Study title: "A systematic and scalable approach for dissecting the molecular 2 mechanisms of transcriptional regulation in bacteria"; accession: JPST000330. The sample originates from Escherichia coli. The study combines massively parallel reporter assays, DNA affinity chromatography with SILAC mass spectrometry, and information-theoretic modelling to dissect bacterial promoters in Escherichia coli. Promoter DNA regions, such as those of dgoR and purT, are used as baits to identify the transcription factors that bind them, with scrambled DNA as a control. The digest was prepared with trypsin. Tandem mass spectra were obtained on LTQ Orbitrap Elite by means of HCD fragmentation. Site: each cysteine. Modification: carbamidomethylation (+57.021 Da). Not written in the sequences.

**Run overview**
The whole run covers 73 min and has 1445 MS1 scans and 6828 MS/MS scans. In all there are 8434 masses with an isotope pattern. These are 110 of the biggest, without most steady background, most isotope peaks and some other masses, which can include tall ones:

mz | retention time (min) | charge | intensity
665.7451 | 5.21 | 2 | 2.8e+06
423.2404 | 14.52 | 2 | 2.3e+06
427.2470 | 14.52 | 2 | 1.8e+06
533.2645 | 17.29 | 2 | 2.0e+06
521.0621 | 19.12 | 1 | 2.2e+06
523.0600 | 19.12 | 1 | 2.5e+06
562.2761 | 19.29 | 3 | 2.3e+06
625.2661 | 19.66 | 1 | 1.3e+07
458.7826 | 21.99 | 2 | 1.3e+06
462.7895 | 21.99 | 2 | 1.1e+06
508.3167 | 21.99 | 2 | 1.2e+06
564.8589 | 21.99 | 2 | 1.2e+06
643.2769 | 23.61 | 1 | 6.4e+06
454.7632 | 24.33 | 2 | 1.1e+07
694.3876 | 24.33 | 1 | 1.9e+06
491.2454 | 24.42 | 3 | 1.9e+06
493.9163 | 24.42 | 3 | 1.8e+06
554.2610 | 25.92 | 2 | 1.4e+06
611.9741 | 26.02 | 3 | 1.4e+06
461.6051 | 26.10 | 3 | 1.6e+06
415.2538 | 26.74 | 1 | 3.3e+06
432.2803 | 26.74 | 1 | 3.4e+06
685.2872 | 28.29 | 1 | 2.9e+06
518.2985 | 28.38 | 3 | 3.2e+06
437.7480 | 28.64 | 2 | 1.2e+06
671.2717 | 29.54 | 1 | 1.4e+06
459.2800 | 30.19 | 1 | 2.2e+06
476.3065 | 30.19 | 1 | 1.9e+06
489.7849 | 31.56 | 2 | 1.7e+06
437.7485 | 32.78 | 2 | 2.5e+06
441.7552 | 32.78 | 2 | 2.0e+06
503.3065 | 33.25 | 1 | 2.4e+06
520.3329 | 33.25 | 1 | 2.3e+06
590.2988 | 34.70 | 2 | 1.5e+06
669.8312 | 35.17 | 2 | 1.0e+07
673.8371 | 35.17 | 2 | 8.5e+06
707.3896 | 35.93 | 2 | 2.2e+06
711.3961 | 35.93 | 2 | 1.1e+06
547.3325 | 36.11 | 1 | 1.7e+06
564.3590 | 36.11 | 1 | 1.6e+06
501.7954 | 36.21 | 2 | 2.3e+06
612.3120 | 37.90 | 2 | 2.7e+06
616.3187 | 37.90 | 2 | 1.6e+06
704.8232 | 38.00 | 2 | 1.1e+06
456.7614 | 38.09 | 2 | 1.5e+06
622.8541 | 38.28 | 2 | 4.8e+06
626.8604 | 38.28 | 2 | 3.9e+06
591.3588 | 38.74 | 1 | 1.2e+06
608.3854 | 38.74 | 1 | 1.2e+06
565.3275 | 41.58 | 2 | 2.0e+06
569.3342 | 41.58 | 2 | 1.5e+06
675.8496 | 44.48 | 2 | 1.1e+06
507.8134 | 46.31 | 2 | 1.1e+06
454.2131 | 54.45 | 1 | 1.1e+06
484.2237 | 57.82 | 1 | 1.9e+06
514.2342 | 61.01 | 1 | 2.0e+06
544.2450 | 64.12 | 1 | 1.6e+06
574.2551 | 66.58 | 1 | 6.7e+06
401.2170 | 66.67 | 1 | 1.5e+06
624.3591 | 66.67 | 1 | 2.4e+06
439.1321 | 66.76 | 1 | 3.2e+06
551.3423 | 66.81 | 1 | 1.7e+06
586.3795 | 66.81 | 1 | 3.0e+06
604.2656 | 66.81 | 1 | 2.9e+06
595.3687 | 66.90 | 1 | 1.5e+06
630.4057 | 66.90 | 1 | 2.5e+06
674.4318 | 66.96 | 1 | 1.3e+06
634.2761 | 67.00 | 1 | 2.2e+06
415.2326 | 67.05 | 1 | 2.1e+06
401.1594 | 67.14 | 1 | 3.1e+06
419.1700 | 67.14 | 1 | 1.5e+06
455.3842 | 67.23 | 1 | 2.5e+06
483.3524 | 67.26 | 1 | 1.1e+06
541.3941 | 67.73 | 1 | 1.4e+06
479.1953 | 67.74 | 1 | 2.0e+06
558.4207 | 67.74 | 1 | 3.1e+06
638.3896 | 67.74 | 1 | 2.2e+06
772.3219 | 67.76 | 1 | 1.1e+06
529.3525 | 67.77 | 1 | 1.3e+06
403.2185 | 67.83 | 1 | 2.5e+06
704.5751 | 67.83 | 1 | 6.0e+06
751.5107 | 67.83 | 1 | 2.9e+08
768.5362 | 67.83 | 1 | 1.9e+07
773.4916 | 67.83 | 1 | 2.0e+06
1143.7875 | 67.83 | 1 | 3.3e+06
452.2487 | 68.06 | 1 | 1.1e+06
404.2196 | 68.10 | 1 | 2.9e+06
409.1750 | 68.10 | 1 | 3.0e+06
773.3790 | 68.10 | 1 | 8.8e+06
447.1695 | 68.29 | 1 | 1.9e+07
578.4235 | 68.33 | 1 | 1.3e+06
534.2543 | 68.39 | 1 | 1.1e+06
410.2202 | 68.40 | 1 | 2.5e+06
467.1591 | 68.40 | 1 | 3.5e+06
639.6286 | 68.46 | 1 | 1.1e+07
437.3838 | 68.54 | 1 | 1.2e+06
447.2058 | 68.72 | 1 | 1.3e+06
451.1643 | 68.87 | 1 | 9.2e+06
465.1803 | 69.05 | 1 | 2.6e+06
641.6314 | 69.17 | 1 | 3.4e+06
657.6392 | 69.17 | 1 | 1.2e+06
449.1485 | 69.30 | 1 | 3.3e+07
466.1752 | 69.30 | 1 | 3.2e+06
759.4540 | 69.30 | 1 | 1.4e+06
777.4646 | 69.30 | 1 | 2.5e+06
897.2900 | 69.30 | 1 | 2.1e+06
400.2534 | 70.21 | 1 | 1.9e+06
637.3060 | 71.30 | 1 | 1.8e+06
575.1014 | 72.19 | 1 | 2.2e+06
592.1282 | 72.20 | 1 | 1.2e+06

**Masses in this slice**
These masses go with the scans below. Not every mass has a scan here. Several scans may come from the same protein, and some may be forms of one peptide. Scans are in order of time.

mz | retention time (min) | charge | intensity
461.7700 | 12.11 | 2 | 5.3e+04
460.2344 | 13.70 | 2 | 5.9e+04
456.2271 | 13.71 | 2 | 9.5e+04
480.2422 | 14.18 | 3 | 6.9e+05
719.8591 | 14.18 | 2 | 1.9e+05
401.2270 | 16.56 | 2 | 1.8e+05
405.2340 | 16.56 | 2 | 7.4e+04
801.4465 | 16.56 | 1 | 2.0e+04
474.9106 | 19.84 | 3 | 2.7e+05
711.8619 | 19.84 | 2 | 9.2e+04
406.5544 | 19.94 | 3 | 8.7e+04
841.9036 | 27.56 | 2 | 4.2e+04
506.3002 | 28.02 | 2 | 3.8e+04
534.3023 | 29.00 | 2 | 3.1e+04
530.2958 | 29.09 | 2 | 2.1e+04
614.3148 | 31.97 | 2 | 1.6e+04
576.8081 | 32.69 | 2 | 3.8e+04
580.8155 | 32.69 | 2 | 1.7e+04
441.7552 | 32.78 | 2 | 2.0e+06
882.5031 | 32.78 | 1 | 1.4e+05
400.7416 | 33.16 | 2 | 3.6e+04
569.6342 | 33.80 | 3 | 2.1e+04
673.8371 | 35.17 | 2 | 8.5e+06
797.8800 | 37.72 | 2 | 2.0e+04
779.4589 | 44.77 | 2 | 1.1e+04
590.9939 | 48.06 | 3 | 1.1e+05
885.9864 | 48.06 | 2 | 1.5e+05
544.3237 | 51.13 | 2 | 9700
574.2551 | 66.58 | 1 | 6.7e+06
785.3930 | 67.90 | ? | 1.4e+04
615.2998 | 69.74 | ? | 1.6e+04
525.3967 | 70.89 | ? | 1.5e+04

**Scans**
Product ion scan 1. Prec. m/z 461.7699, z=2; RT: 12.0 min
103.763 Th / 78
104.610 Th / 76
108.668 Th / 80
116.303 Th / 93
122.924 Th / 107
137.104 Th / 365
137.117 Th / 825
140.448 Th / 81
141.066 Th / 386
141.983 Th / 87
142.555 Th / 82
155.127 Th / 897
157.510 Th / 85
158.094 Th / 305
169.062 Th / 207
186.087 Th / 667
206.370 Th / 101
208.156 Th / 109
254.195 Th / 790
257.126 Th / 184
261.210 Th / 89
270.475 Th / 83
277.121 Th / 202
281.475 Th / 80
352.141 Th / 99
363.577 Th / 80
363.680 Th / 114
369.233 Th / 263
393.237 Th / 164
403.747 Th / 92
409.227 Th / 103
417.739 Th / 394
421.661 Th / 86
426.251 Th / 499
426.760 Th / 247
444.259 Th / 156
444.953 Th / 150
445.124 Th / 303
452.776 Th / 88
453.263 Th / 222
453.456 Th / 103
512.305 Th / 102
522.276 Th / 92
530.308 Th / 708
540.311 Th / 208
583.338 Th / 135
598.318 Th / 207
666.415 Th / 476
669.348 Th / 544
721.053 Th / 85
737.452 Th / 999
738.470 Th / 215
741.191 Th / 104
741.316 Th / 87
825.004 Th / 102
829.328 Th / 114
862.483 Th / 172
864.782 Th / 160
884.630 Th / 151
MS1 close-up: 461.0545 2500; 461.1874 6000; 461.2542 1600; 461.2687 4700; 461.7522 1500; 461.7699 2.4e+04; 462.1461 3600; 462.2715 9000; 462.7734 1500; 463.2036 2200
Peak assignments: y1 = 155.127 | y2 = 254.195 | y4 = 530.308 | y5 = 666.415 | y6 = 737.452 | y6²⁺ = 369.233 | y7²⁺ = 426.251 | b2 = 186.087 | b3 = 257.126 | b4 = 393.237 | b5 = 540.311 | b6 = 669.348 | y1-H2O = 137.117 | y4-H2O = 512.305 | y7-NH3²⁺ = 417.739 | b2-NH3 = 169.062 | a2 = 158.094 | p-H2O²⁺ = 452.776 | p-NH3²⁺ = 453.263 | int AK[+8.0142] = 208.156 | int FE = 277.121 | y7²⁺ M+1 = 426.760
Call: ANAK[+8.0142]FEVK[+8.0142]
Confidence in the match: 99%

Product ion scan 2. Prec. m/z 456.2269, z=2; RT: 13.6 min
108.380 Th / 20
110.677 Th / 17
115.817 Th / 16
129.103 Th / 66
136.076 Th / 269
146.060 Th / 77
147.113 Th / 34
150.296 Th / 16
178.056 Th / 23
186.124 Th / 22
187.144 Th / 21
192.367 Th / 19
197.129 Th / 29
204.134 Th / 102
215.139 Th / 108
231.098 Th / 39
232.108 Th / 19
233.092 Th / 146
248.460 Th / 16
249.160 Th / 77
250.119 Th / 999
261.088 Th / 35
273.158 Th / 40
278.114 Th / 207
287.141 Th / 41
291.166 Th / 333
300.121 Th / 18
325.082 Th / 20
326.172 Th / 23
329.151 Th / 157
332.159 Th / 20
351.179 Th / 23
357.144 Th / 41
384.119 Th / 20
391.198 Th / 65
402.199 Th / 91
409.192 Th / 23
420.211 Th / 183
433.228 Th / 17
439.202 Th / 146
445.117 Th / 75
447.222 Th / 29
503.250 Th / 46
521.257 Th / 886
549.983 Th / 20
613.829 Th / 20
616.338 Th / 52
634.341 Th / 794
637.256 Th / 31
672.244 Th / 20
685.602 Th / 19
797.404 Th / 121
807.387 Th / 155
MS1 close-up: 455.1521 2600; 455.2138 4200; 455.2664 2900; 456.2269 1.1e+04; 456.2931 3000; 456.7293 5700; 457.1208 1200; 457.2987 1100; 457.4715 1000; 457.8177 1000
Peak assignments: y1 = 147.113 | y2 = 204.134 | y3 = 291.166 | y4 = 420.211 | y5 = 521.257 | y6 = 634.341 | y7 = 797.404 | b2 = 278.114 | b3 = 391.198 | y1-H2O = 129.103 | y2-H2O = 186.124 | y3-H2O = 273.158 | y4-H2O = 402.199 | y5-H2O = 503.250 | b2-NH3 = 261.088 | a2 = 250.119 | p-H2O²⁺ = 447.222 | int IT-CO = 187.144 | int IT-H2O = 197.129 | int IT = 215.139 | int TE = 231.098 | imm(Y) = 136.076
Call: NYITESGK
Confidence in the match: 99%

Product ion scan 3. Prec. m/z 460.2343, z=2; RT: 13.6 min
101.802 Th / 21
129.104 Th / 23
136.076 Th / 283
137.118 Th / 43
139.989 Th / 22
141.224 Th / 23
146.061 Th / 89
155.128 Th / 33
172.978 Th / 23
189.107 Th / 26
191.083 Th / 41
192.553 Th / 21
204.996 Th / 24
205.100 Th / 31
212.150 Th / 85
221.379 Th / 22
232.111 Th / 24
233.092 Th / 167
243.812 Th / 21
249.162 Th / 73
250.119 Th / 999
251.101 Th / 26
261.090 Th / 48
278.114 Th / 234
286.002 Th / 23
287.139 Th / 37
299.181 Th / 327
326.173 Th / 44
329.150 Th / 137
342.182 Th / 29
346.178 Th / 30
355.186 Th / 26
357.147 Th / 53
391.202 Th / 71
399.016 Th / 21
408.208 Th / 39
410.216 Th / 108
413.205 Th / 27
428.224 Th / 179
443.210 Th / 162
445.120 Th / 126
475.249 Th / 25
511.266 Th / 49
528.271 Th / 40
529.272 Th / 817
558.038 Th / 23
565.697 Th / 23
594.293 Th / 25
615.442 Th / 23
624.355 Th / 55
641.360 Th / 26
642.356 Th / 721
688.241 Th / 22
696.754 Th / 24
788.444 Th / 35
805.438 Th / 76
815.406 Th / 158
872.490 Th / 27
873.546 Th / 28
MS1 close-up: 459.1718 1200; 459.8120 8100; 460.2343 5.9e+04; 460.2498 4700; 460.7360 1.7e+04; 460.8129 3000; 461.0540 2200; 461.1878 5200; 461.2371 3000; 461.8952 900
Compared with scan 2, this peptide measures about 8.01 Da heavier. Shared peaks include that scan's b2 and b3. Shifted by that mass: scan 2's y1 to 155.128, y2 to 212.150, y3 to 299.181, y4 to 428.224, y5 to 529.272.
Peak assignments: y1 = 155.128 | y2 = 212.150 | y3 = 299.181 | y4 = 428.224 | y5 = 529.272 | y6 = 642.356 | b2 = 278.114 | b3 = 391.202 | y1-H2O = 137.118 | y4-H2O = 410.216 | y5-H2O = 511.266 | b2-NH3 = 261.090 | a2 = 250.119 | imm(Y) = 136.076
Call: NYITESGK[+8.0142]
Confidence in the match: 99%

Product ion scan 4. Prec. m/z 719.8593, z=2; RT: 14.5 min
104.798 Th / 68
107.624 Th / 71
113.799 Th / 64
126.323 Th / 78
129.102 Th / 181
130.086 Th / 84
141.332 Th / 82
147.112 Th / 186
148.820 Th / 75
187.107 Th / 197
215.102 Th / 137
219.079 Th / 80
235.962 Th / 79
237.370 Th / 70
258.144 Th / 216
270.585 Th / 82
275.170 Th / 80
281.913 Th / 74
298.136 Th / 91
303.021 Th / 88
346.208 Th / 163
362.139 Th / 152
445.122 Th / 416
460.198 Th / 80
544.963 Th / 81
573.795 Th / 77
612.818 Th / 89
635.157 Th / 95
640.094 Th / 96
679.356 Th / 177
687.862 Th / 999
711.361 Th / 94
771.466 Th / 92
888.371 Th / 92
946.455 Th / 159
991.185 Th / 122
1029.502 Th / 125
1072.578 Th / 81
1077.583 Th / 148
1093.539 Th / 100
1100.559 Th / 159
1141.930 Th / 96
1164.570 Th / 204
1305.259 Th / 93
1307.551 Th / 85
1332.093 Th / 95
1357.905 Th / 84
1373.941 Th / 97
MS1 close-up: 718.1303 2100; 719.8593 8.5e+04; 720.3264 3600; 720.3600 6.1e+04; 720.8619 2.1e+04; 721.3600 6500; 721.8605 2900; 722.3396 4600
Peak assignments: y1 = 147.112 | y2 = 275.170 | y3 = 346.208 | y9 = 1077.583 | y10²⁺ = 612.818 | b2 = 215.102 | b3 = 362.139 | b8 = 946.455 | b9 = 1093.539 | b10 = 1164.570 | y1-H2O = 129.102 | y1-NH3 = 130.086 | y2-NH3 = 258.144 | b3-CH4SO = 298.136 | b9-CH4SO = 1029.502 | b10-CH4SO = 1100.559 | a2 = 187.107 | p-CH4SO²⁺ = 687.862 | p-NH3²⁺ = 711.361
Call: DVM[+15.9949]AQRQTFAQK
Confidence in the match: 99%

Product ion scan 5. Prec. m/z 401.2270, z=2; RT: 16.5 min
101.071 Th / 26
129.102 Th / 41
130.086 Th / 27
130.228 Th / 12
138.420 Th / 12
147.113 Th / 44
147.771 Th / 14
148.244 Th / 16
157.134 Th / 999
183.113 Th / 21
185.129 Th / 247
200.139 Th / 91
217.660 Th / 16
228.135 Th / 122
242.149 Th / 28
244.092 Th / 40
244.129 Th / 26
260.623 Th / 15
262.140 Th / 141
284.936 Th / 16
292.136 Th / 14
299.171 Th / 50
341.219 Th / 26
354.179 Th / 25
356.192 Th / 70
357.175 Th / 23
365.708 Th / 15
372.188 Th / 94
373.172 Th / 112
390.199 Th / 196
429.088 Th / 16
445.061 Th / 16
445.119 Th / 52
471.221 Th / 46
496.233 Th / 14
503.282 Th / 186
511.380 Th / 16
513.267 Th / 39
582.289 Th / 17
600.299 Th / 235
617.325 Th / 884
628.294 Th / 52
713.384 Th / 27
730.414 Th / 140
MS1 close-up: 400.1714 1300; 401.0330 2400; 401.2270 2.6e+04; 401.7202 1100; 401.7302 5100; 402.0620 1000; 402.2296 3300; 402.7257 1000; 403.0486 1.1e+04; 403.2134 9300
Peak assignments: y1 = 147.113 | y2 = 262.140 | y3 = 390.199 | y4 = 503.282 | y5 = 617.325 | y6 = 730.414 | y6²⁺ = 365.708 | b2 = 185.129 | b3 = 299.171 | y1-H2O = 129.102 | y1-NH3 = 130.086 | y2-H2O = 244.129 | y3-H2O = 372.188 | y3-NH3 = 373.172 | y5-NH3 = 600.299 | y6-NH3 = 713.384 | a2 = 157.134 | int LN-CO = 200.139 | int LN = 228.135 | int LQ = 242.149 | int QD = 244.092 | int LNL = 341.219 | int NLQ = 356.192 | int LQD = 357.175 | int NLQD = 471.221 | imm(Q) = 101.071
Call: ALNLQDK
Confidence in the match: 99%

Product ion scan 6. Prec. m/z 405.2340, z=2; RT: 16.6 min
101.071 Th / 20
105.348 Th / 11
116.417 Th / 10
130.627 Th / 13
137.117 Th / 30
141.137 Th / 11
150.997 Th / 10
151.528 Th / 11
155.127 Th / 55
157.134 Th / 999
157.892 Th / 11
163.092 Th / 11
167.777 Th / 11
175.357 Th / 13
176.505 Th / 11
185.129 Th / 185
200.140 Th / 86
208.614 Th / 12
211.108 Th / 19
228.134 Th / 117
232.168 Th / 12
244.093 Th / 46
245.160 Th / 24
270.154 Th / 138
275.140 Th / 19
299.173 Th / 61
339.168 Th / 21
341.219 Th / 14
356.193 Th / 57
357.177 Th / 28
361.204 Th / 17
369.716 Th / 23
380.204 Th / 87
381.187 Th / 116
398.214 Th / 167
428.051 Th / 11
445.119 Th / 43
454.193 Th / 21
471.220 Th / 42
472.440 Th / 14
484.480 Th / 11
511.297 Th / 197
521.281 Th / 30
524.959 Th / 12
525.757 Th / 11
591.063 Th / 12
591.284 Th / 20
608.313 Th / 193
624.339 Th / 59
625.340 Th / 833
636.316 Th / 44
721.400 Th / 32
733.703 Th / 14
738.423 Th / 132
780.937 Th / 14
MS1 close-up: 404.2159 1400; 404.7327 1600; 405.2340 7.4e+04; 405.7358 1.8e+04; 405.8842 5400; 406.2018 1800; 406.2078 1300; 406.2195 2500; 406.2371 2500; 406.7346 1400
Compared with scan 5, this peptide measures about 8.01 Da heavier. Shared peaks include scan 5's b2 and b3. Moved by the same mass: scan 5's y1 to 155.127, y2 to 270.154, y3 to 398.214, y4 to 511.297, y5 to 625.340.
Peak assignments: y1 = 155.127 | y2 = 270.154 | y3 = 398.214 | y4 = 511.297 | y5 = 625.340 | y6 = 738.423 | y6²⁺ = 369.716 | b2 = 185.129 | b3 = 299.173 | y1-H2O = 137.117 | y3-H2O = 380.204 | y3-NH3 = 381.187 | y5-NH3 = 608.313 | y6-NH3 = 721.400 | y6-NH3²⁺ = 361.204 | a2 = 157.134 | int LN-CO = 200.140 | int LN = 228.134 | int QD = 244.093 | int LNL = 341.219 | int NLQ = 356.193 | int LQD = 357.177 | int NLQD = 471.220 | imm(Q) = 101.071
Call: ALNLQDK[+8.0142]
Confidence in the match: 99%

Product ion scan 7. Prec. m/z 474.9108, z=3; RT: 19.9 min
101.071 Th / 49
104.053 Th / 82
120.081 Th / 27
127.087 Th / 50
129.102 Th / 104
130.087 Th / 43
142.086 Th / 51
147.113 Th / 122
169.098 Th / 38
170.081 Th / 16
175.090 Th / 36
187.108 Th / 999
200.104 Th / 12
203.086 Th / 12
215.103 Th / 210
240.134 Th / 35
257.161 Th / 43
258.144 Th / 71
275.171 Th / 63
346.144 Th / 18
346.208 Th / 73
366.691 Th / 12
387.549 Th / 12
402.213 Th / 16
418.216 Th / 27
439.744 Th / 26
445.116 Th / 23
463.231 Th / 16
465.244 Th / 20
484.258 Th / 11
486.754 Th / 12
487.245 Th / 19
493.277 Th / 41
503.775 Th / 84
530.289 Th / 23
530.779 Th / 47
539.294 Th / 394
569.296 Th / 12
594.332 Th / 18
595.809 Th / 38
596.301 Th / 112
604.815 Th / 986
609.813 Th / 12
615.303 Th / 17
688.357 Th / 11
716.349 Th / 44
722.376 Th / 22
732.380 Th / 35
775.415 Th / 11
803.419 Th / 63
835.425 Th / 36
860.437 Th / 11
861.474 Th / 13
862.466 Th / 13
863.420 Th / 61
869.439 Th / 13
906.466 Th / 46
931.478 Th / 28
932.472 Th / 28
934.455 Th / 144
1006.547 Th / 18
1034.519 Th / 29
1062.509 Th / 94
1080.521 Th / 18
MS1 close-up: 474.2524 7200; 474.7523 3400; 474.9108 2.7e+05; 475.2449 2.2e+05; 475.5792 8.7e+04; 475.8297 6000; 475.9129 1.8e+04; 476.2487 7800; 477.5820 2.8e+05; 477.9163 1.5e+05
Against scan 4, the neutral mass is about 15.99 Da lighter. The peaks in common include that scan's b2, y1, y2 and y3. Shifted by that mass, divided by the ion's charge: scan 4's b3 to 346.144, y10²⁺ to 604.815.
Peak assignments: y1 = 147.113 | y2 = 275.171 | y3 = 346.208 | y4 = 493.277 | y6 = 722.376 | y7²⁺ = 439.744 | y8 = 1006.547 | y8²⁺ = 503.775 | y9²⁺ = 539.294 | y10²⁺ = 604.815 | b2 = 215.103 | b3 = 346.144 | y1-H2O = 129.102 | y1-NH3 = 130.087 | y2-H2O = 257.161 | y2-NH3 = 258.144 | y9-H2O²⁺ = 530.289 | y9-NH3²⁺ = 530.779 | y10-H2O²⁺ = 595.809 | y10-NH3²⁺ = 596.301 | a2 = 187.108 | int MA-CO = 175.090 | int AQ = 200.104 | int MA = 203.086 | int AQRQ = 484.258 | int MAQR = 487.245 | imm(Q) = 101.071 | imm(M) = 104.053 | imm(F) = 120.081
Call: DVMAQRQTFAQK
Confidence in the match: 99%

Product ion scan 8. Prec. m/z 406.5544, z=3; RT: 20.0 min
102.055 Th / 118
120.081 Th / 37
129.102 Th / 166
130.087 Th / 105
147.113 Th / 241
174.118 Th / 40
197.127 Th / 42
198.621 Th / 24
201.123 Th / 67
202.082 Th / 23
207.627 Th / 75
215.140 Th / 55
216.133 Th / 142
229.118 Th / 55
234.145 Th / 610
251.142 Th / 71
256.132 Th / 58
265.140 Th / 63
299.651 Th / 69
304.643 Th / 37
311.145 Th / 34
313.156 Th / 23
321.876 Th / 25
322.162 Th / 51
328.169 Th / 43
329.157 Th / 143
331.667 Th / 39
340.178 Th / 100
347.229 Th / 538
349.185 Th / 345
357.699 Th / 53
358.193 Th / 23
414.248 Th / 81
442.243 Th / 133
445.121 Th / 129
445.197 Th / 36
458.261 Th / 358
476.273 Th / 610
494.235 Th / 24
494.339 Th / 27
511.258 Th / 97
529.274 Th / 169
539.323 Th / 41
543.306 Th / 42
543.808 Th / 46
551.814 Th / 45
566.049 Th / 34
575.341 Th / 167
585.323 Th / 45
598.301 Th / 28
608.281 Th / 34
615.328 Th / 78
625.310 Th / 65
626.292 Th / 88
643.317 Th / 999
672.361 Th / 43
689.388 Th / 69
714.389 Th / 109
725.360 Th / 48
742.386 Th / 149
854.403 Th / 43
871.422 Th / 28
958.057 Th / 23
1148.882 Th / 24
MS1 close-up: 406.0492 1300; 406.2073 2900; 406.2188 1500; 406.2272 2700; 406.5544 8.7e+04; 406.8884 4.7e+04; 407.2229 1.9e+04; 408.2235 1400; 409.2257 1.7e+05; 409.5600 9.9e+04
Peak assignments: y1 = 147.113 | y2 = 234.145 | y3 = 347.229 | y3²⁺ = 174.118 | y4 = 476.273 | y5 = 575.341 | y6 = 689.388 | y10²⁺ = 551.814 | b3 = 329.157 | b4 = 442.243 | b5 = 529.274 | b5²⁺ = 265.140 | b6 = 643.317 | b6²⁺ = 322.162 | b7 = 742.386 | b8 = 871.422 | y1-H2O = 129.102 | y1-NH3 = 130.087 | y2-H2O = 216.133 | y4-H2O = 458.261 | y6-NH3 = 672.361 | y10-NH3²⁺ = 543.306 | b3-H2O = 311.145 | b5-H2O = 511.258 | b6-H2O = 625.310 | b6-NH3 = 626.292 | b6-H2O²⁺ = 313.156 | b7-NH3 = 725.360 | b8-NH3 = 854.403 | a4 = 414.248 | a6 = 615.328 | a7 = 714.389 | int IS = 201.123 | int SN = 202.082 | int VE = 229.118 | imm(E) = 102.055 | y10-NH3²⁺ M+1 = 543.808
Call: DGRISNVELSK
Confidence in the match: 99%

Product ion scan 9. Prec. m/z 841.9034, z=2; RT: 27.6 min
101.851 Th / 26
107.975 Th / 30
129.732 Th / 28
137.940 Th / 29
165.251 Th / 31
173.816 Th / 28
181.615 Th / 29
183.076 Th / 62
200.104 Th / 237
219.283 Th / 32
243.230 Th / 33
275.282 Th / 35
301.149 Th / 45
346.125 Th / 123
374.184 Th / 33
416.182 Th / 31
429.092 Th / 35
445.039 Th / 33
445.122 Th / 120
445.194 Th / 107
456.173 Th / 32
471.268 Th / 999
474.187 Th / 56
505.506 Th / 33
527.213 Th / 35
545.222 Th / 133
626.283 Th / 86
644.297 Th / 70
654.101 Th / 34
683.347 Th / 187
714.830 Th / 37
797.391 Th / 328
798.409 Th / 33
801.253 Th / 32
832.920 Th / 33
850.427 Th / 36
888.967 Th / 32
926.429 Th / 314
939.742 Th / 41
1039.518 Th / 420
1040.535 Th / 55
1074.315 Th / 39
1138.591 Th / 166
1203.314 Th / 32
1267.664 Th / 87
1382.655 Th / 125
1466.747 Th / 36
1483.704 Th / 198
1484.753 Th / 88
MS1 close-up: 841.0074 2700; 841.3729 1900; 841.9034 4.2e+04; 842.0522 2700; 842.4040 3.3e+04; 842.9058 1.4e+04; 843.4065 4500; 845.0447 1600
Peak assignments: y5 = 471.268 | y7 = 683.347 | y8 = 797.391 | y9 = 926.429 | y10 = 1039.518 | y11 = 1138.591 | y13 = 1382.655 | y14 = 1483.704 | b2 = 200.104 | b3 = 301.149 | b4 = 416.182 | b5 = 545.222 | b6 = 644.297 | b2-NH3 = 183.076 | b5-H2O = 527.213 | b6-H2O = 626.283 | int TDE = 346.125 | int TDEV = 445.194 | int ENPD = 456.173 | int QTDE = 474.187 | y10 M+1 = 1040.535
Call: AQTDEVLENPDPRGAA
Confidence in the match: 99%

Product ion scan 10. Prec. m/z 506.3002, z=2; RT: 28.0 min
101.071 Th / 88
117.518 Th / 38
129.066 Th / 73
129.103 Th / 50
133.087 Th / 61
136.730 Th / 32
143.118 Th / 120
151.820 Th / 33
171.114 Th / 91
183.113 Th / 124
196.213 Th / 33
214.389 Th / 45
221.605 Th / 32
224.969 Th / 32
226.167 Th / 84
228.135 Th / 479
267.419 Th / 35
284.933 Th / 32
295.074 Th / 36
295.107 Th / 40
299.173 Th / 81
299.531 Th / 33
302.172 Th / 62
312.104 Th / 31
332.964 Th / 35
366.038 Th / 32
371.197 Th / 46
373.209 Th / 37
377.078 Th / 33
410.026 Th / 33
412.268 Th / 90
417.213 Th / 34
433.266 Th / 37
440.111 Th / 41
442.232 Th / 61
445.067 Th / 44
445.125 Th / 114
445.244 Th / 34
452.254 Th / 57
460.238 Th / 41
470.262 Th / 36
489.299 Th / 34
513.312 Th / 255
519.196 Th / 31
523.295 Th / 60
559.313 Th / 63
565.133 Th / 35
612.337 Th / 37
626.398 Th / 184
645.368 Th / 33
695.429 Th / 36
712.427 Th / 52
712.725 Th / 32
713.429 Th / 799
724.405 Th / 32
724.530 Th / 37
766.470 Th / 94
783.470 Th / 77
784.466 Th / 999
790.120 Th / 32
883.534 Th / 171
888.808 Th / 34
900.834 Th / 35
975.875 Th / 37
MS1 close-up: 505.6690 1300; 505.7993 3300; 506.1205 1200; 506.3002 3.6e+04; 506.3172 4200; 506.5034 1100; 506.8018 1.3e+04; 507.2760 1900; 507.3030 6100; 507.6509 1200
Peak assignments: y2 = 226.167 | y4 = 412.268 | y5 = 513.312 | y6 = 626.398 | y7 = 713.429 | y8 = 784.466 | y9 = 883.534 | b2 = 129.066 | b3 = 228.135 | b4 = 299.173 | y9-H2O²⁺ = 433.266 | a2 = 101.071 | int AV-CO = 143.118 | int AV = 171.114 | int SLT = 302.172 | int ASLT = 373.209
Call: GAVASLTSVAK[+8.0142]
Confidence in the match: 99%

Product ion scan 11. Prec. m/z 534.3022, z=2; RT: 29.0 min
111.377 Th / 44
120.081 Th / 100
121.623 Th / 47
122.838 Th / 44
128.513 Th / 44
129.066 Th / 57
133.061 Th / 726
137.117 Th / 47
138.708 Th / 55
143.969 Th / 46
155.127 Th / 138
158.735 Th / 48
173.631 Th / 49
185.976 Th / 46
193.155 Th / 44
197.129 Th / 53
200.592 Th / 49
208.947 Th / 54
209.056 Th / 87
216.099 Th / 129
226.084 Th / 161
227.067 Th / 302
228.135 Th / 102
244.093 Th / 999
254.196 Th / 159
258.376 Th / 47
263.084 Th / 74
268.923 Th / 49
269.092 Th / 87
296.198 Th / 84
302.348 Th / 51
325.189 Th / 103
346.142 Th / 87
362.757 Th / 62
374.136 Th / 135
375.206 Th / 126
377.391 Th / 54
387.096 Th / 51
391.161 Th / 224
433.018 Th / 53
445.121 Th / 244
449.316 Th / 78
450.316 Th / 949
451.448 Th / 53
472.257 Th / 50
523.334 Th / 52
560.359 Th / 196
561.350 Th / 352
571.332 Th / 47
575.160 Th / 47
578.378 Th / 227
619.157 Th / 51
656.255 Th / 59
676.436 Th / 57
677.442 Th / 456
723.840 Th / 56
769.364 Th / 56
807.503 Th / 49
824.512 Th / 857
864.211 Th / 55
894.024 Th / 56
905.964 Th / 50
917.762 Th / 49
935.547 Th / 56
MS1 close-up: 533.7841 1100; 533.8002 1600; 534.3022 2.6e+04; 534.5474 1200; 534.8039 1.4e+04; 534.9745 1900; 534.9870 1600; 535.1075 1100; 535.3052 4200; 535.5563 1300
Peak assignments: y1 = 155.127 | y2 = 254.196 | y4 = 450.316 | y5 = 578.378 | y6 = 677.442 | y7 = 824.512 | b2 = 244.093 | b3 = 391.161 | y1-H2O = 137.117 | y5-NH3 = 561.350 | y8-NH3 = 935.547 | b2-H2O = 226.084 | b2-NH3 = 227.067 | b3-NH3 = 374.136 | a2 = 216.099 | int PV = 197.129 | int VQ = 228.135 | int PVV = 296.198 | int VQP = 325.189 | int QFV = 375.206 | int FVQP = 472.257 | imm(F) = 120.081
Call: DQFVQPVVK[+8.0142]
Confidence in the match: 99%

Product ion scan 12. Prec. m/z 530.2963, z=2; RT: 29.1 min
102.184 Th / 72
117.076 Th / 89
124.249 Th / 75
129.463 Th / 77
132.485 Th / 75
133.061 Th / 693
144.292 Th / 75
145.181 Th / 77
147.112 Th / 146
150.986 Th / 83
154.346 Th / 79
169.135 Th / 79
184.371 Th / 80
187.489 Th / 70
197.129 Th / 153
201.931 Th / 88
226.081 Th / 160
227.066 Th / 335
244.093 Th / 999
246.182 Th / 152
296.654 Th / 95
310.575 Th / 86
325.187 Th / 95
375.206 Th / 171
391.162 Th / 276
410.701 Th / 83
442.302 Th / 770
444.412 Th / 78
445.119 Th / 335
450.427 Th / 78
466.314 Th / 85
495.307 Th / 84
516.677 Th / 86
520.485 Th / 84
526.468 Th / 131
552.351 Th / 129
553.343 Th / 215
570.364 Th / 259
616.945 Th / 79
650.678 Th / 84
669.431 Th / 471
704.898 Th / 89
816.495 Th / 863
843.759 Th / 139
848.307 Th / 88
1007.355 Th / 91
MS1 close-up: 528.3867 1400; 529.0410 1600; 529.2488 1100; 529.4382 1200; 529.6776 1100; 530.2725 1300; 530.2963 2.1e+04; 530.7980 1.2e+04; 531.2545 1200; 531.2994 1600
Relative to scan 11, the neutral mass is about 8.01 Da lighter. Shared peaks include scan 11's b2 and b3. Moved by the same mass: that scan's y1 to 147.112, y2 to 246.182, y4 to 442.302, y5 to 570.364, y6 to 669.431.
Peak assignments: y1 = 147.112 | y2 = 246.182 | y4 = 442.302 | y5 = 570.364 | y6 = 669.431 | y7 = 816.495 | b2 = 244.093 | b3 = 391.162 | y5-NH3 = 553.343 | b2-H2O = 226.081 | b2-NH3 = 227.066 | int PV-CO = 169.135 | int PV = 197.129 | int VQP = 325.187 | int QFV = 375.206
Call: DQFVQPVVK
Confidence in the match: 99%

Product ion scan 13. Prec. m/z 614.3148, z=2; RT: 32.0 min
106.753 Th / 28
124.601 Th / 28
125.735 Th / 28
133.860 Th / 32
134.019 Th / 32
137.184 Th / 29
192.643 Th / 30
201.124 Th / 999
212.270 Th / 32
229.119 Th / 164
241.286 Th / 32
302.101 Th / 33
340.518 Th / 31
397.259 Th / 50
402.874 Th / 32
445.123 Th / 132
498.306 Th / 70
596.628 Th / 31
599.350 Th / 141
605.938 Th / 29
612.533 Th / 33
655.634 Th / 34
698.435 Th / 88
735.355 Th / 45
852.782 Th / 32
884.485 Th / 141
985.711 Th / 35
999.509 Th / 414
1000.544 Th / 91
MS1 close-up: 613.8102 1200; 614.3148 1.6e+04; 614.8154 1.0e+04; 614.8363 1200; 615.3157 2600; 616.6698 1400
Peak assignments: y3 = 397.259 | y4 = 498.306 | y5 = 599.350 | y6 = 698.435 | y8 = 884.485 | y9 = 999.509 | b2 = 229.119 | a2 = 201.124 | int DGE = 302.101
Call: DIDGEVTTLEK[+8.0142]
Confidence in the match: 99%

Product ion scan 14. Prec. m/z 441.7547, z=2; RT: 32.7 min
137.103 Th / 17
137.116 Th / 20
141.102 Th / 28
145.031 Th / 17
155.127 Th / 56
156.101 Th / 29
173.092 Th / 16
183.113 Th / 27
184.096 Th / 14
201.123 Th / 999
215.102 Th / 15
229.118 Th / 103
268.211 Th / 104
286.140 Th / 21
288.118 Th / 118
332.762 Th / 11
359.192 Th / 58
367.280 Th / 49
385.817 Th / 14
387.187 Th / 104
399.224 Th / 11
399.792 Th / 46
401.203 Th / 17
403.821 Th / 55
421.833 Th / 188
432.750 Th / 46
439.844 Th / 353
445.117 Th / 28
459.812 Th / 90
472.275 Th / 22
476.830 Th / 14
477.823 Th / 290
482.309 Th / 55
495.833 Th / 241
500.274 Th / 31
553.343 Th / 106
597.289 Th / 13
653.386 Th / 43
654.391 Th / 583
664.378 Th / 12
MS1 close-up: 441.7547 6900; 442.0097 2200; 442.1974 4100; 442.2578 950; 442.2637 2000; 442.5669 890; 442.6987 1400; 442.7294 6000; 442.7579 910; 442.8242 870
Peak assignments: y1 = 155.127 | y2 = 268.211 | y3 = 367.280 | y4 = 482.309 | y5 = 553.343 | y6 = 654.391 | b2 = 229.118 | b4 = 401.203 | y1-H2O = 137.116 | b6-H2O = 597.289 | a2 = 201.123 | p-H2O²⁺ = 432.750 | int TA = 173.092 | int DV = 215.102 | int ADV = 286.140 | int TAD = 288.118 | int TADV = 387.187 | int ADVL = 399.224
Call: DITADVLK[+8.0142]
Confidence in the match: 99%

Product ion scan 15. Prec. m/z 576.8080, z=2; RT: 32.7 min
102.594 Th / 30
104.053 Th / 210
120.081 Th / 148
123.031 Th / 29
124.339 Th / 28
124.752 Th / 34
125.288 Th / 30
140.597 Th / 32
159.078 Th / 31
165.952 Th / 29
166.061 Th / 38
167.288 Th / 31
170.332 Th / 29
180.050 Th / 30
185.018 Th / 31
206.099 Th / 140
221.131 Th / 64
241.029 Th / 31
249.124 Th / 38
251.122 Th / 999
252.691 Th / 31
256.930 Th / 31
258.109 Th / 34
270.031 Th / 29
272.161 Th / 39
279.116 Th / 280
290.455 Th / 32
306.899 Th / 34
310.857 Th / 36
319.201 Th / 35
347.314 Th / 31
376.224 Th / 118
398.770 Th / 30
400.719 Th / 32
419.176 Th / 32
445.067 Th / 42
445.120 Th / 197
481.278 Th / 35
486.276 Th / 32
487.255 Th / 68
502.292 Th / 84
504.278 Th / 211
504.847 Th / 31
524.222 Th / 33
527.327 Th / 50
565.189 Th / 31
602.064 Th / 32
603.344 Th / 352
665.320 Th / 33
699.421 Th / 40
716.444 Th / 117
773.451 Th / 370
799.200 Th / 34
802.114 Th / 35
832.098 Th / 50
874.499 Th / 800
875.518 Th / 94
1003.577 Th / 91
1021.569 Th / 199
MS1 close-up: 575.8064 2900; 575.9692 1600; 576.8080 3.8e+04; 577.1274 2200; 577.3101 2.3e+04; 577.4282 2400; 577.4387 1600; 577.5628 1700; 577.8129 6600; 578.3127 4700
Peak assignments: y3 = 319.201 | y4 = 376.224 | y5 = 504.278 | y6 = 603.344 | y7 = 716.444 | y8 = 773.451 | y9 = 874.499 | y10 = 1021.569 | b2 = 279.116 | y5-H2O = 486.276 | y5-NH3 = 487.255 | y10-H2O = 1003.577 | y10-H2O²⁺ = 502.292 | b4-H2O = 419.176 | a2 = 251.122 | int TG = 159.078 | int FT-CO = 221.131 | int FT = 249.124 | int TGI = 272.161 | imm(M) = 104.053 | imm(F) = 120.081
Call: MFTGIVQGTAK
Confidence in the match: 99%

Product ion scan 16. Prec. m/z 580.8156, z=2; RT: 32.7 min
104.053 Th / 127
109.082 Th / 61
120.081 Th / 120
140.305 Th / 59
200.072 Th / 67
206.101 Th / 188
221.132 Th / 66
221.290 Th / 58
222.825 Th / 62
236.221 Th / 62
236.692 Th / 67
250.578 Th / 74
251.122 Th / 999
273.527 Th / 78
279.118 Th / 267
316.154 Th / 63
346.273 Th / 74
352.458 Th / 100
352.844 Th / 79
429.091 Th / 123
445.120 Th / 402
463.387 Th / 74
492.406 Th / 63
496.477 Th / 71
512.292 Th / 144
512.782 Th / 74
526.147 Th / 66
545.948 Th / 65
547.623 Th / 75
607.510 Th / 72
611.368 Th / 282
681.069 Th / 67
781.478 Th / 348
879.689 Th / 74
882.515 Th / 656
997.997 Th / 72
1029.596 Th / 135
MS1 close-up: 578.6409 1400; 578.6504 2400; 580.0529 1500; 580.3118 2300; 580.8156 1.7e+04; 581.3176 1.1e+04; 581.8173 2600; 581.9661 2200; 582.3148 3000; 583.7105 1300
Compared with scan 15, this peptide measures about 8.02 Da heavier. Recurring here: that scan's b2. Shifted by that mass: that scan's y5 to 512.292, y6 to 611.368, y8 to 781.478, y9 to 882.515, y10 to 1029.596.
Peak assignments: y5 = 512.292 | y6 = 611.368 | y8 = 781.478 | y9 = 882.515 | y10 = 1029.596 | b2 = 279.118 | a2 = 251.122 | imm(M) = 104.053 | imm(F) = 120.081
Call: MFTGIVQGTAK[+8.0142]
Confidence in the match: 99%

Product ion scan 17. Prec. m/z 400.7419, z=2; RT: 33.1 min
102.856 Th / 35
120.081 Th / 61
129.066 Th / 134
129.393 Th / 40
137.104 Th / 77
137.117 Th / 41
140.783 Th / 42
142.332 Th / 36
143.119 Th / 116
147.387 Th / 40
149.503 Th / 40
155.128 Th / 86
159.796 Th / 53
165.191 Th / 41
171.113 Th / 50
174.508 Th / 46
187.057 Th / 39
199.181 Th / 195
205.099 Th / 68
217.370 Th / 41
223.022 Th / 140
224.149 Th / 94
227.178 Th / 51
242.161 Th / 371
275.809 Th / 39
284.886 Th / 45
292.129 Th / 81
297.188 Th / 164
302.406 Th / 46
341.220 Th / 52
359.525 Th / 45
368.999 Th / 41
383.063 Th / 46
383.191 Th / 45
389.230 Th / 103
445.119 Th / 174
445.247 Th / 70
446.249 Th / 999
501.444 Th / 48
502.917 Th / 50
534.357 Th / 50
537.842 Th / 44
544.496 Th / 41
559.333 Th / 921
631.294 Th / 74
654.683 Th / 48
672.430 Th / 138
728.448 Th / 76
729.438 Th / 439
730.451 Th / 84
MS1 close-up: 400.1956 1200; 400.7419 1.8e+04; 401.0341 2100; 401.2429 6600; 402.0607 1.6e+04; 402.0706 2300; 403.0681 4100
Peak assignments: y1 = 155.128 | y2 = 242.161 | y3 = 389.230 | y4 = 446.249 | y6 = 672.430 | y7 = 729.438 | b2 = 129.066 | b6 = 559.333 | y1-H2O = 137.117 | y2-H2O = 224.149 | int GL-CO = 143.119 | int GL = 171.113 | int LI-CO = 199.181 | int GF = 205.099 | int LI = 227.178 | int GFS = 292.129 | int GLIG = 341.220 | imm(F) = 120.081 | y7 M+1 = 730.451
Call: AGLIGFSK[+8.0142]
Confidence in the match: 99%

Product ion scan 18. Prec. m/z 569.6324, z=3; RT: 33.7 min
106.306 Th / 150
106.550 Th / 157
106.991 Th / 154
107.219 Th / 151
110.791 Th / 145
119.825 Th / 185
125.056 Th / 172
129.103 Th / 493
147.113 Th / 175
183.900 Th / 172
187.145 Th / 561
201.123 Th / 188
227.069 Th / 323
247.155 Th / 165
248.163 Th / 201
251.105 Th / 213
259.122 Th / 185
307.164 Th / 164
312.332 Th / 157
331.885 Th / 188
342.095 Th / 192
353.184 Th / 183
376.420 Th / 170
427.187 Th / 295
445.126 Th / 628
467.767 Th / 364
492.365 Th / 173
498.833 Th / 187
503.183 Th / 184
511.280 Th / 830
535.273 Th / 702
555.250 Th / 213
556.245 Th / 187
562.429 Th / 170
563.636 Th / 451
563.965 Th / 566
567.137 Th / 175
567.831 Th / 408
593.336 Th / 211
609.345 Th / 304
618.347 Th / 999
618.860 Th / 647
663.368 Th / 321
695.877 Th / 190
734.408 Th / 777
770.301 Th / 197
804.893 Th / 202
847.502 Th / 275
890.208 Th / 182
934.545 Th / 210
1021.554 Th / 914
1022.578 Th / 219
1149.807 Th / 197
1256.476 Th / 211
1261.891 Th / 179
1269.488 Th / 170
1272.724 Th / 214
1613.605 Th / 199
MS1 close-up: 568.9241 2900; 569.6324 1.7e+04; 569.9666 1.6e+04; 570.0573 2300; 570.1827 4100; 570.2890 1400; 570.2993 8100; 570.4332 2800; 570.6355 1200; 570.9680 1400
Peak assignments: y1 = 147.113 | y2 = 248.163 | y5 = 535.273 | y6 = 663.368 | y7 = 734.408 | y8 = 847.502 | y9²⁺ = 467.767 | y10 = 1021.554 | y10²⁺ = 511.280 | y11²⁺ = 567.831 | y12²⁺ = 618.347 | y1-H2O = 129.103 | y12-H2O²⁺ = 609.345 | b2-NH3 = 227.069 | b3-NH3 = 342.095 | b5-H2O = 555.250 | p-H2O³⁺ = 563.636 | p-NH3³⁺ = 563.965 | int IS = 201.123
Call: QDDLTISSLAKGETTK
Confidence in the match: 99%

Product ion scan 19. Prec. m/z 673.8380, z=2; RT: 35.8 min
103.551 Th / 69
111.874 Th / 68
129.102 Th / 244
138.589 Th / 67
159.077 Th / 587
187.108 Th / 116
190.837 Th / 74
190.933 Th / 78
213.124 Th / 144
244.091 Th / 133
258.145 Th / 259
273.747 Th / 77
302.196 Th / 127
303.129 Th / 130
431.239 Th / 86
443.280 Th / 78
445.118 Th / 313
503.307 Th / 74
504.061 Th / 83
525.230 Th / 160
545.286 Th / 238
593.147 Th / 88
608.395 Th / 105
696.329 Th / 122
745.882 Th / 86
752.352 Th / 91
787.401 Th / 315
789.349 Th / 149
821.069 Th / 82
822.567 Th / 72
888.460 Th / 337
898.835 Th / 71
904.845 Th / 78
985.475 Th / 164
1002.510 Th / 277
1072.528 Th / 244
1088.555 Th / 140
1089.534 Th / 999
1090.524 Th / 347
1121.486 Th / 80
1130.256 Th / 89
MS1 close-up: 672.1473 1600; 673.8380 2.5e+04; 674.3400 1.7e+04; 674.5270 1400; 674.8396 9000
Peak assignments: y2 = 302.196 | y3 = 431.239 | y4 = 545.286 | y6 = 787.401 | y7 = 888.460 | y8 = 1002.510 | y9 = 1089.534 | b2 = 159.077 | b3 = 258.145 | y8-NH3 = 985.475 | int VS = 187.108 | int EN = 244.091 | int SNT = 303.129 | y9 M+1 = 1090.524
Call: TGVSNTLENEFK[+8.0142]
Confidence in the match: 99%

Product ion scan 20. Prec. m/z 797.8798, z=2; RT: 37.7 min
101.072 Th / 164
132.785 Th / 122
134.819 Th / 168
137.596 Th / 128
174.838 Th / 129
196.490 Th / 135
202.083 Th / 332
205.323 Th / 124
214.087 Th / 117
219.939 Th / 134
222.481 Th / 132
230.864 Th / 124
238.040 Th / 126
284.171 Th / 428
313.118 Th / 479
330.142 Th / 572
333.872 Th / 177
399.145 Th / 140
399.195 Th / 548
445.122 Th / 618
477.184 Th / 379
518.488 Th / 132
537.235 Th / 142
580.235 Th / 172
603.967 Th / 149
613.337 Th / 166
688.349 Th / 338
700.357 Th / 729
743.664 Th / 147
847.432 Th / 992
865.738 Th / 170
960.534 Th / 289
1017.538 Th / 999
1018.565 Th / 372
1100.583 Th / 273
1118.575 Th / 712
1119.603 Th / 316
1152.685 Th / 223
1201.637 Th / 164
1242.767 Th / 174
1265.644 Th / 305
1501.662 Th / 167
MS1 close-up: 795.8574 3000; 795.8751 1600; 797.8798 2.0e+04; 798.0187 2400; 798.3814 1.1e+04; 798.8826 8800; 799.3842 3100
Peak assignments: y2 = 284.171 | y3 = 399.195 | y5 = 613.337 | y6 = 700.357 | y7 = 847.432 | y8 = 960.534 | y9 = 1017.538 | y10 = 1118.575 | y11 = 1265.644 | b2 = 202.083 | b3 = 330.142 | b4 = 477.184 | y10-H2O = 1100.583 | y11-CH4SO = 1201.637 | y12-H2O²⁺ = 688.349 | b3-NH3 = 313.118 | imm(Q) = 101.072
Call: SNQM[+15.9949]TGLFSTIDEK[+8.0142]
Confidence in the match: 99%

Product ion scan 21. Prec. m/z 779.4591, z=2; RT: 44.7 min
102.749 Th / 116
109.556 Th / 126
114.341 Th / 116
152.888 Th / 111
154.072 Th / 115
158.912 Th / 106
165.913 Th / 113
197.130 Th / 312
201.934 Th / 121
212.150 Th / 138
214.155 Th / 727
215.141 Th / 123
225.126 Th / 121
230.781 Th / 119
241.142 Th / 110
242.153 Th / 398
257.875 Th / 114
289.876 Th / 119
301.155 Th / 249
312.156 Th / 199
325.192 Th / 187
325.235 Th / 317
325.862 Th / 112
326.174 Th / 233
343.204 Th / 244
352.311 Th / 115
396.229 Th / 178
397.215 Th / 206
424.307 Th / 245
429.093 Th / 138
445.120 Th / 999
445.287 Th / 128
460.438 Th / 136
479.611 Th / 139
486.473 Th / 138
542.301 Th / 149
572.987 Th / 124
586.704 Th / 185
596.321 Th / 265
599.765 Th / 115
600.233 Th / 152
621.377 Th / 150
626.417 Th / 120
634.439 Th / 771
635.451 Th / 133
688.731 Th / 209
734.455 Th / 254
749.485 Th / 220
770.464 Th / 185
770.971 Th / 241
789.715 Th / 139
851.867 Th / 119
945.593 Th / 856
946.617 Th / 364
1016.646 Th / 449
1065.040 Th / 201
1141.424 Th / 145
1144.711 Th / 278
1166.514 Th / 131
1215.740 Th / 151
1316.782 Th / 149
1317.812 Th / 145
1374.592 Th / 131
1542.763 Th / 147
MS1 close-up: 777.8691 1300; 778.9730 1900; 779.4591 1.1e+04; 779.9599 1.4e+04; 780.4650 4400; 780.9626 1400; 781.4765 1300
Peak assignments: y2 = 212.150 | y3 = 325.235 | y4 = 424.307 | y6 = 634.439 | y7 = 749.485 | y9 = 945.593 | y10 = 1016.646 | y11 = 1144.711 | y12 = 1215.740 | y13 = 1316.782 | b2 = 242.153 | b3 = 343.204 | b5 = 542.301 | b2-NH3 = 225.126 | b3-H2O = 325.192 | b3-NH3 = 326.174 | b4-H2O = 396.229 | b4-NH3 = 397.215 | b6-NH3 = 596.321 | a2 = 214.155 | p-H2O²⁺ = 770.464 | p-NH3²⁺ = 770.971 | int PV = 197.130 | int LT = 215.141 | int TAQ = 301.155 | int PVD = 312.156 | int PVDPIV = 621.377 | y6 M+1 = 635.451
Call: QLTAQAPVDPIVLGK[+8.0142]
Confidence in the match: 99%

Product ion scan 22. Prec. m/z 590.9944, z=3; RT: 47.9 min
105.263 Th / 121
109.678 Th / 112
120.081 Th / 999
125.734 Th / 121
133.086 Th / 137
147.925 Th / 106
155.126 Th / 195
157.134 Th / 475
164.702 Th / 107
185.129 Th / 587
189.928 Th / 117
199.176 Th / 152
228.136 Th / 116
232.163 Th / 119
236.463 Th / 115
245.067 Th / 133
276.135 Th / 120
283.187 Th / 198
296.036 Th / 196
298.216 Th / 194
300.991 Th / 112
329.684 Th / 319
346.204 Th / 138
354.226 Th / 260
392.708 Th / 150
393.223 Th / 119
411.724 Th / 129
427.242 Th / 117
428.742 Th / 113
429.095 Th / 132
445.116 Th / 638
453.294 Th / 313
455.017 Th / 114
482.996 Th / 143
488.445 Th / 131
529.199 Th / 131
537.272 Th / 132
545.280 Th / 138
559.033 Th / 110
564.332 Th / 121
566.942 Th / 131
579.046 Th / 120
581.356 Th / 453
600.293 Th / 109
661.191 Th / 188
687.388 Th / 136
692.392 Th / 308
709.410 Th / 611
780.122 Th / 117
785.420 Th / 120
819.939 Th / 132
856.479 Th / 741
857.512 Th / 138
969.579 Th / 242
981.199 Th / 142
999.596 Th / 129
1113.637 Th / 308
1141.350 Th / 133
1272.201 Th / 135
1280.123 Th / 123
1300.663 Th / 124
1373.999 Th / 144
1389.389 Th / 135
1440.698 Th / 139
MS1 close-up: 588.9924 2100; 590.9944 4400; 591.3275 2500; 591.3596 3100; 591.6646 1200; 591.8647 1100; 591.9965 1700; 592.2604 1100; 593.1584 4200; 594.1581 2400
Peak assignments: y1 = 155.126 | y2 = 283.187 | y3 = 354.226 | y4 = 453.294 | y5 = 581.356 | y6 = 709.410 | y7 = 856.479 | y7²⁺ = 428.742 | y8 = 969.579 | y10 = 1113.637 | b2 = 185.129 | b3 = 298.216 | y5-NH3 = 564.332 | y6-NH3 = 692.392 | y14-NH3²⁺ = 785.420 | b12-H2O = 1300.663 | a2 = 157.134 | int QV = 228.136 | int FQ = 276.135 | imm(F) = 120.081
Call: IAIVNM[+15.9949]GSLFQQVAQK[+8.0142]
Confidence in the match: 99%

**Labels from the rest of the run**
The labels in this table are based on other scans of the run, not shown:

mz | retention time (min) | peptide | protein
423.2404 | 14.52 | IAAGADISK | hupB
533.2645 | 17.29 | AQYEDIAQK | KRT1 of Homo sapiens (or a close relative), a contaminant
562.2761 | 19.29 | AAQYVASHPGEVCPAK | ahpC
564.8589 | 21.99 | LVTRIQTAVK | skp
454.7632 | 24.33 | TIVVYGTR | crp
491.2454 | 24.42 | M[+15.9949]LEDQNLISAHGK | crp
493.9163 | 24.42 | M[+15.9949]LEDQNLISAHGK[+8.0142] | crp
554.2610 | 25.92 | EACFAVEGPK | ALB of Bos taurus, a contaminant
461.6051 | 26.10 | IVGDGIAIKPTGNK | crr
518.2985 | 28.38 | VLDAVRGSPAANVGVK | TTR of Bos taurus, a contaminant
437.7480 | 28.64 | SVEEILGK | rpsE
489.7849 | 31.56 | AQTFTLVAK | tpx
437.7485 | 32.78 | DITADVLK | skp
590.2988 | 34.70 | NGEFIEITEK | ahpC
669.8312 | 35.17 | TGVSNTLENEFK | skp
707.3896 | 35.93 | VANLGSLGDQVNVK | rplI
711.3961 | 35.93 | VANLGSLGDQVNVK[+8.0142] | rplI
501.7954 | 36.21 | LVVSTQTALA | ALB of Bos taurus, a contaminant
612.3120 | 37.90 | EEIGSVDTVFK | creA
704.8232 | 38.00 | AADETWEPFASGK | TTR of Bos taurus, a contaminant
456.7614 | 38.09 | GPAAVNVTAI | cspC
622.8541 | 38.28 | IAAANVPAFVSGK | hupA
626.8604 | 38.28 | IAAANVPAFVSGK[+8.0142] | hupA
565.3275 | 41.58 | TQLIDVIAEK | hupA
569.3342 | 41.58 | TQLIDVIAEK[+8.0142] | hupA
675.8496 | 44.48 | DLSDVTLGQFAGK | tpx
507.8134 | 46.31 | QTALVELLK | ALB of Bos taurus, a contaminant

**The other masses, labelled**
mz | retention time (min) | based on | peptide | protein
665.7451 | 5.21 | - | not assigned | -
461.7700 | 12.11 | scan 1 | ANAK[+8.0142]FEVK[+8.0142] | rplJ
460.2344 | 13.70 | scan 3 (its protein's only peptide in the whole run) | NYITESGK[+8.0142] | rpsR (rests on one peptide)
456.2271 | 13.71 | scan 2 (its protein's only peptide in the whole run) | NYITESGK | rpsR (rests on one peptide)
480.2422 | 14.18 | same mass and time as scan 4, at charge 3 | DVM[+15.9949]AQRQTFAQK | skp
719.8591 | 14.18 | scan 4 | DVM[+15.9949]AQRQTFAQK | skp
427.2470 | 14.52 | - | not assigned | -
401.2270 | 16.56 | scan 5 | ALNLQDK | rplJ
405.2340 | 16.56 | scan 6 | ALNLQDK[+8.0142] | rplJ
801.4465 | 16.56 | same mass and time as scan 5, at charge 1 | ALNLQDK | rplJ
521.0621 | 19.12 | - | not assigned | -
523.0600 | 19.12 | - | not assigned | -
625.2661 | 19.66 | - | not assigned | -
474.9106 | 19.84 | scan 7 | DVMAQRQTFAQK | skp
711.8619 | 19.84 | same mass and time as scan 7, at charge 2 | DVMAQRQTFAQK | skp
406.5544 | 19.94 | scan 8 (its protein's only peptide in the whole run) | DGRISNVELSK | lrp (rests on one peptide)
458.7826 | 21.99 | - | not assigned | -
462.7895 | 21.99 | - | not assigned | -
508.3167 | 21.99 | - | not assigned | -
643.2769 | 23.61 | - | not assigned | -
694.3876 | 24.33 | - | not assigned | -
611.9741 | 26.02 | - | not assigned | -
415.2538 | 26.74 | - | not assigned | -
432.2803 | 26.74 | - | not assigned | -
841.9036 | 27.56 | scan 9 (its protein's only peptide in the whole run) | AQTDEVLENPDPRGAA | purE (rests on one peptide)
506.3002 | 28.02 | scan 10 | GAVASLTSVAK[+8.0142] | pflB (or a close relative)
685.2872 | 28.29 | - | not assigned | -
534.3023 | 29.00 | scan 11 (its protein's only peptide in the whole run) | DQFVQPVVK[+8.0142] | osmE (rests on one peptide)
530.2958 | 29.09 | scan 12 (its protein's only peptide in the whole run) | DQFVQPVVK | osmE (rests on one peptide)
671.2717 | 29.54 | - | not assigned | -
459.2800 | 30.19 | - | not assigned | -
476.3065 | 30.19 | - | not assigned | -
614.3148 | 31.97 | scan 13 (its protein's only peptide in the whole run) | DIDGEVTTLEK[+8.0142] | btuE (rests on one peptide)
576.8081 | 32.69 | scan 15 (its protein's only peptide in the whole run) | MFTGIVQGTAK | ribC (rests on one peptide)
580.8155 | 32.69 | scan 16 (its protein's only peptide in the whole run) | MFTGIVQGTAK[+8.0142] | ribC (rests on one peptide)
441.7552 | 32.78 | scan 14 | DITADVLK[+8.0142] | skp
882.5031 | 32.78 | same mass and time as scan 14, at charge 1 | DITADVLK[+8.0142] | skp
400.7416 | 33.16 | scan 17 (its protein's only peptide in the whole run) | AGLIGFSK[+8.0142] | fabG (rests on one peptide)
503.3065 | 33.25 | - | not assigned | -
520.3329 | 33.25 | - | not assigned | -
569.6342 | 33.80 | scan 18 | QDDLTISSLAKGETTK | ivy
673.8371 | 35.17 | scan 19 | TGVSNTLENEFK[+8.0142] | skp
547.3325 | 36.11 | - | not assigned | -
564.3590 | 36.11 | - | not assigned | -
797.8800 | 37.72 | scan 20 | SNQM[+15.9949]TGLFSTIDEK[+8.0142] | ivy
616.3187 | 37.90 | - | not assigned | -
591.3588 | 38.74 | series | likely an ethoxylated polymer, one of a series with steps of C2H4O | -
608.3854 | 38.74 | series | likely an ethoxylated polymer, one of a series with steps of C2H4O | -
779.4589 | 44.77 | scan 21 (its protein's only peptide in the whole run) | QLTAQAPVDPIVLGK[+8.0142] | rimM (rests on one peptide)
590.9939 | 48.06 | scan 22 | IAIVNM[+15.9949]GSLFQQVAQK[+8.0142] | skp
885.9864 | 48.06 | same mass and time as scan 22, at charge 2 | IAIVNM[+15.9949]GSLFQQVAQK[+8.0142] | skp
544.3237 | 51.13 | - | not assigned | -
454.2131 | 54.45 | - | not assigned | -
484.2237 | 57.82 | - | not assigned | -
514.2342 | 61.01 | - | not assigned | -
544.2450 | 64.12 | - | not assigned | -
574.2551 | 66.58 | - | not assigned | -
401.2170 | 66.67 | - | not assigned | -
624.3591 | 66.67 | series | likely an ethoxylated polymer, one of a series with steps of C2H4O | -
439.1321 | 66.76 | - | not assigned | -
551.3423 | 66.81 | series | likely an ethoxylated polymer, one of a series with steps of C2H4O | -
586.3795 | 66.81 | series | likely an ethoxylated polymer, one of a series with steps of C2H4O | -
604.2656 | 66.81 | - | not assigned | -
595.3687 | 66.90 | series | likely an ethoxylated polymer, one of a series with steps of C2H4O | -
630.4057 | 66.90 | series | likely an ethoxylated polymer, one of a series with steps of C2H4O | -
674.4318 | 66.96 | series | likely an ethoxylated polymer, one of a series with steps of C2H4O | -
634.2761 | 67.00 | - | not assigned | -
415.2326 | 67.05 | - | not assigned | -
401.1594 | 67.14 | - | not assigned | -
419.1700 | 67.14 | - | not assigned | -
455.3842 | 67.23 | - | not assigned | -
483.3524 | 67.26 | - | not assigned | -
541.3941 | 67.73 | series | likely an ethoxylated polymer, one of a series with steps of C2H4O | -
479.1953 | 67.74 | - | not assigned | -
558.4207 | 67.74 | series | likely an ethoxylated polymer, one of a series with steps of C2H4O | -
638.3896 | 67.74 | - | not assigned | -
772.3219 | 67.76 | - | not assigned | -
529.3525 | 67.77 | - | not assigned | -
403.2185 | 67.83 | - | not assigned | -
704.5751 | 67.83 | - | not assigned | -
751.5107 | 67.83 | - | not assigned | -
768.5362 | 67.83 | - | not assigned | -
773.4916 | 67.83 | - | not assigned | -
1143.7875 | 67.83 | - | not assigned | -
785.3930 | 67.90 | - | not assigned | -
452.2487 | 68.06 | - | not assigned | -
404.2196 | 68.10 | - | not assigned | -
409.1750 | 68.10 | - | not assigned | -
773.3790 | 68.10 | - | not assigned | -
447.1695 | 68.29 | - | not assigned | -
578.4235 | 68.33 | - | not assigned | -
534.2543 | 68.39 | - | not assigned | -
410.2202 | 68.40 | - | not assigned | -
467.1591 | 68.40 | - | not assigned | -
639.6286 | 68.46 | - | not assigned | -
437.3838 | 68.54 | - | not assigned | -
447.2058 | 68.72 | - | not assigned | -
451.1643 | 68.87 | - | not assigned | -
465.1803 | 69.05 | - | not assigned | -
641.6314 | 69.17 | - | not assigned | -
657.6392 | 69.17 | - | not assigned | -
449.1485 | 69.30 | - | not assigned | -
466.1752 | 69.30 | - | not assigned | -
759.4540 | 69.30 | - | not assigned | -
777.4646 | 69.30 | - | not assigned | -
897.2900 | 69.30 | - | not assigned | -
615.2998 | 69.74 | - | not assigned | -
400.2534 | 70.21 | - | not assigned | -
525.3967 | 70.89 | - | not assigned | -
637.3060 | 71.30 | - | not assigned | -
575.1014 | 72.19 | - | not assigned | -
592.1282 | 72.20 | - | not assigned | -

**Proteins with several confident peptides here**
- Scans 1, 5 and 6: 2 peptides of Large ribosomal subunit protein uL10 (rplJ, P0A7J5). These scans cover residues 2-8 and 102-109 of its 165 residues.
- Scans 4, 7, 14, 19 and 22: 4 peptides of Chaperone protein Skp (skp, P0AEU9). These scans cover residues 24-51, 86-97 and 151-158 of its 161 residues.
- Scans 18 and 20: 2 peptides of Inhibitor of vertebrate lysozyme (ivy, P0AD60). These scans cover residues 29-44 and 103-116 of its 157 residues.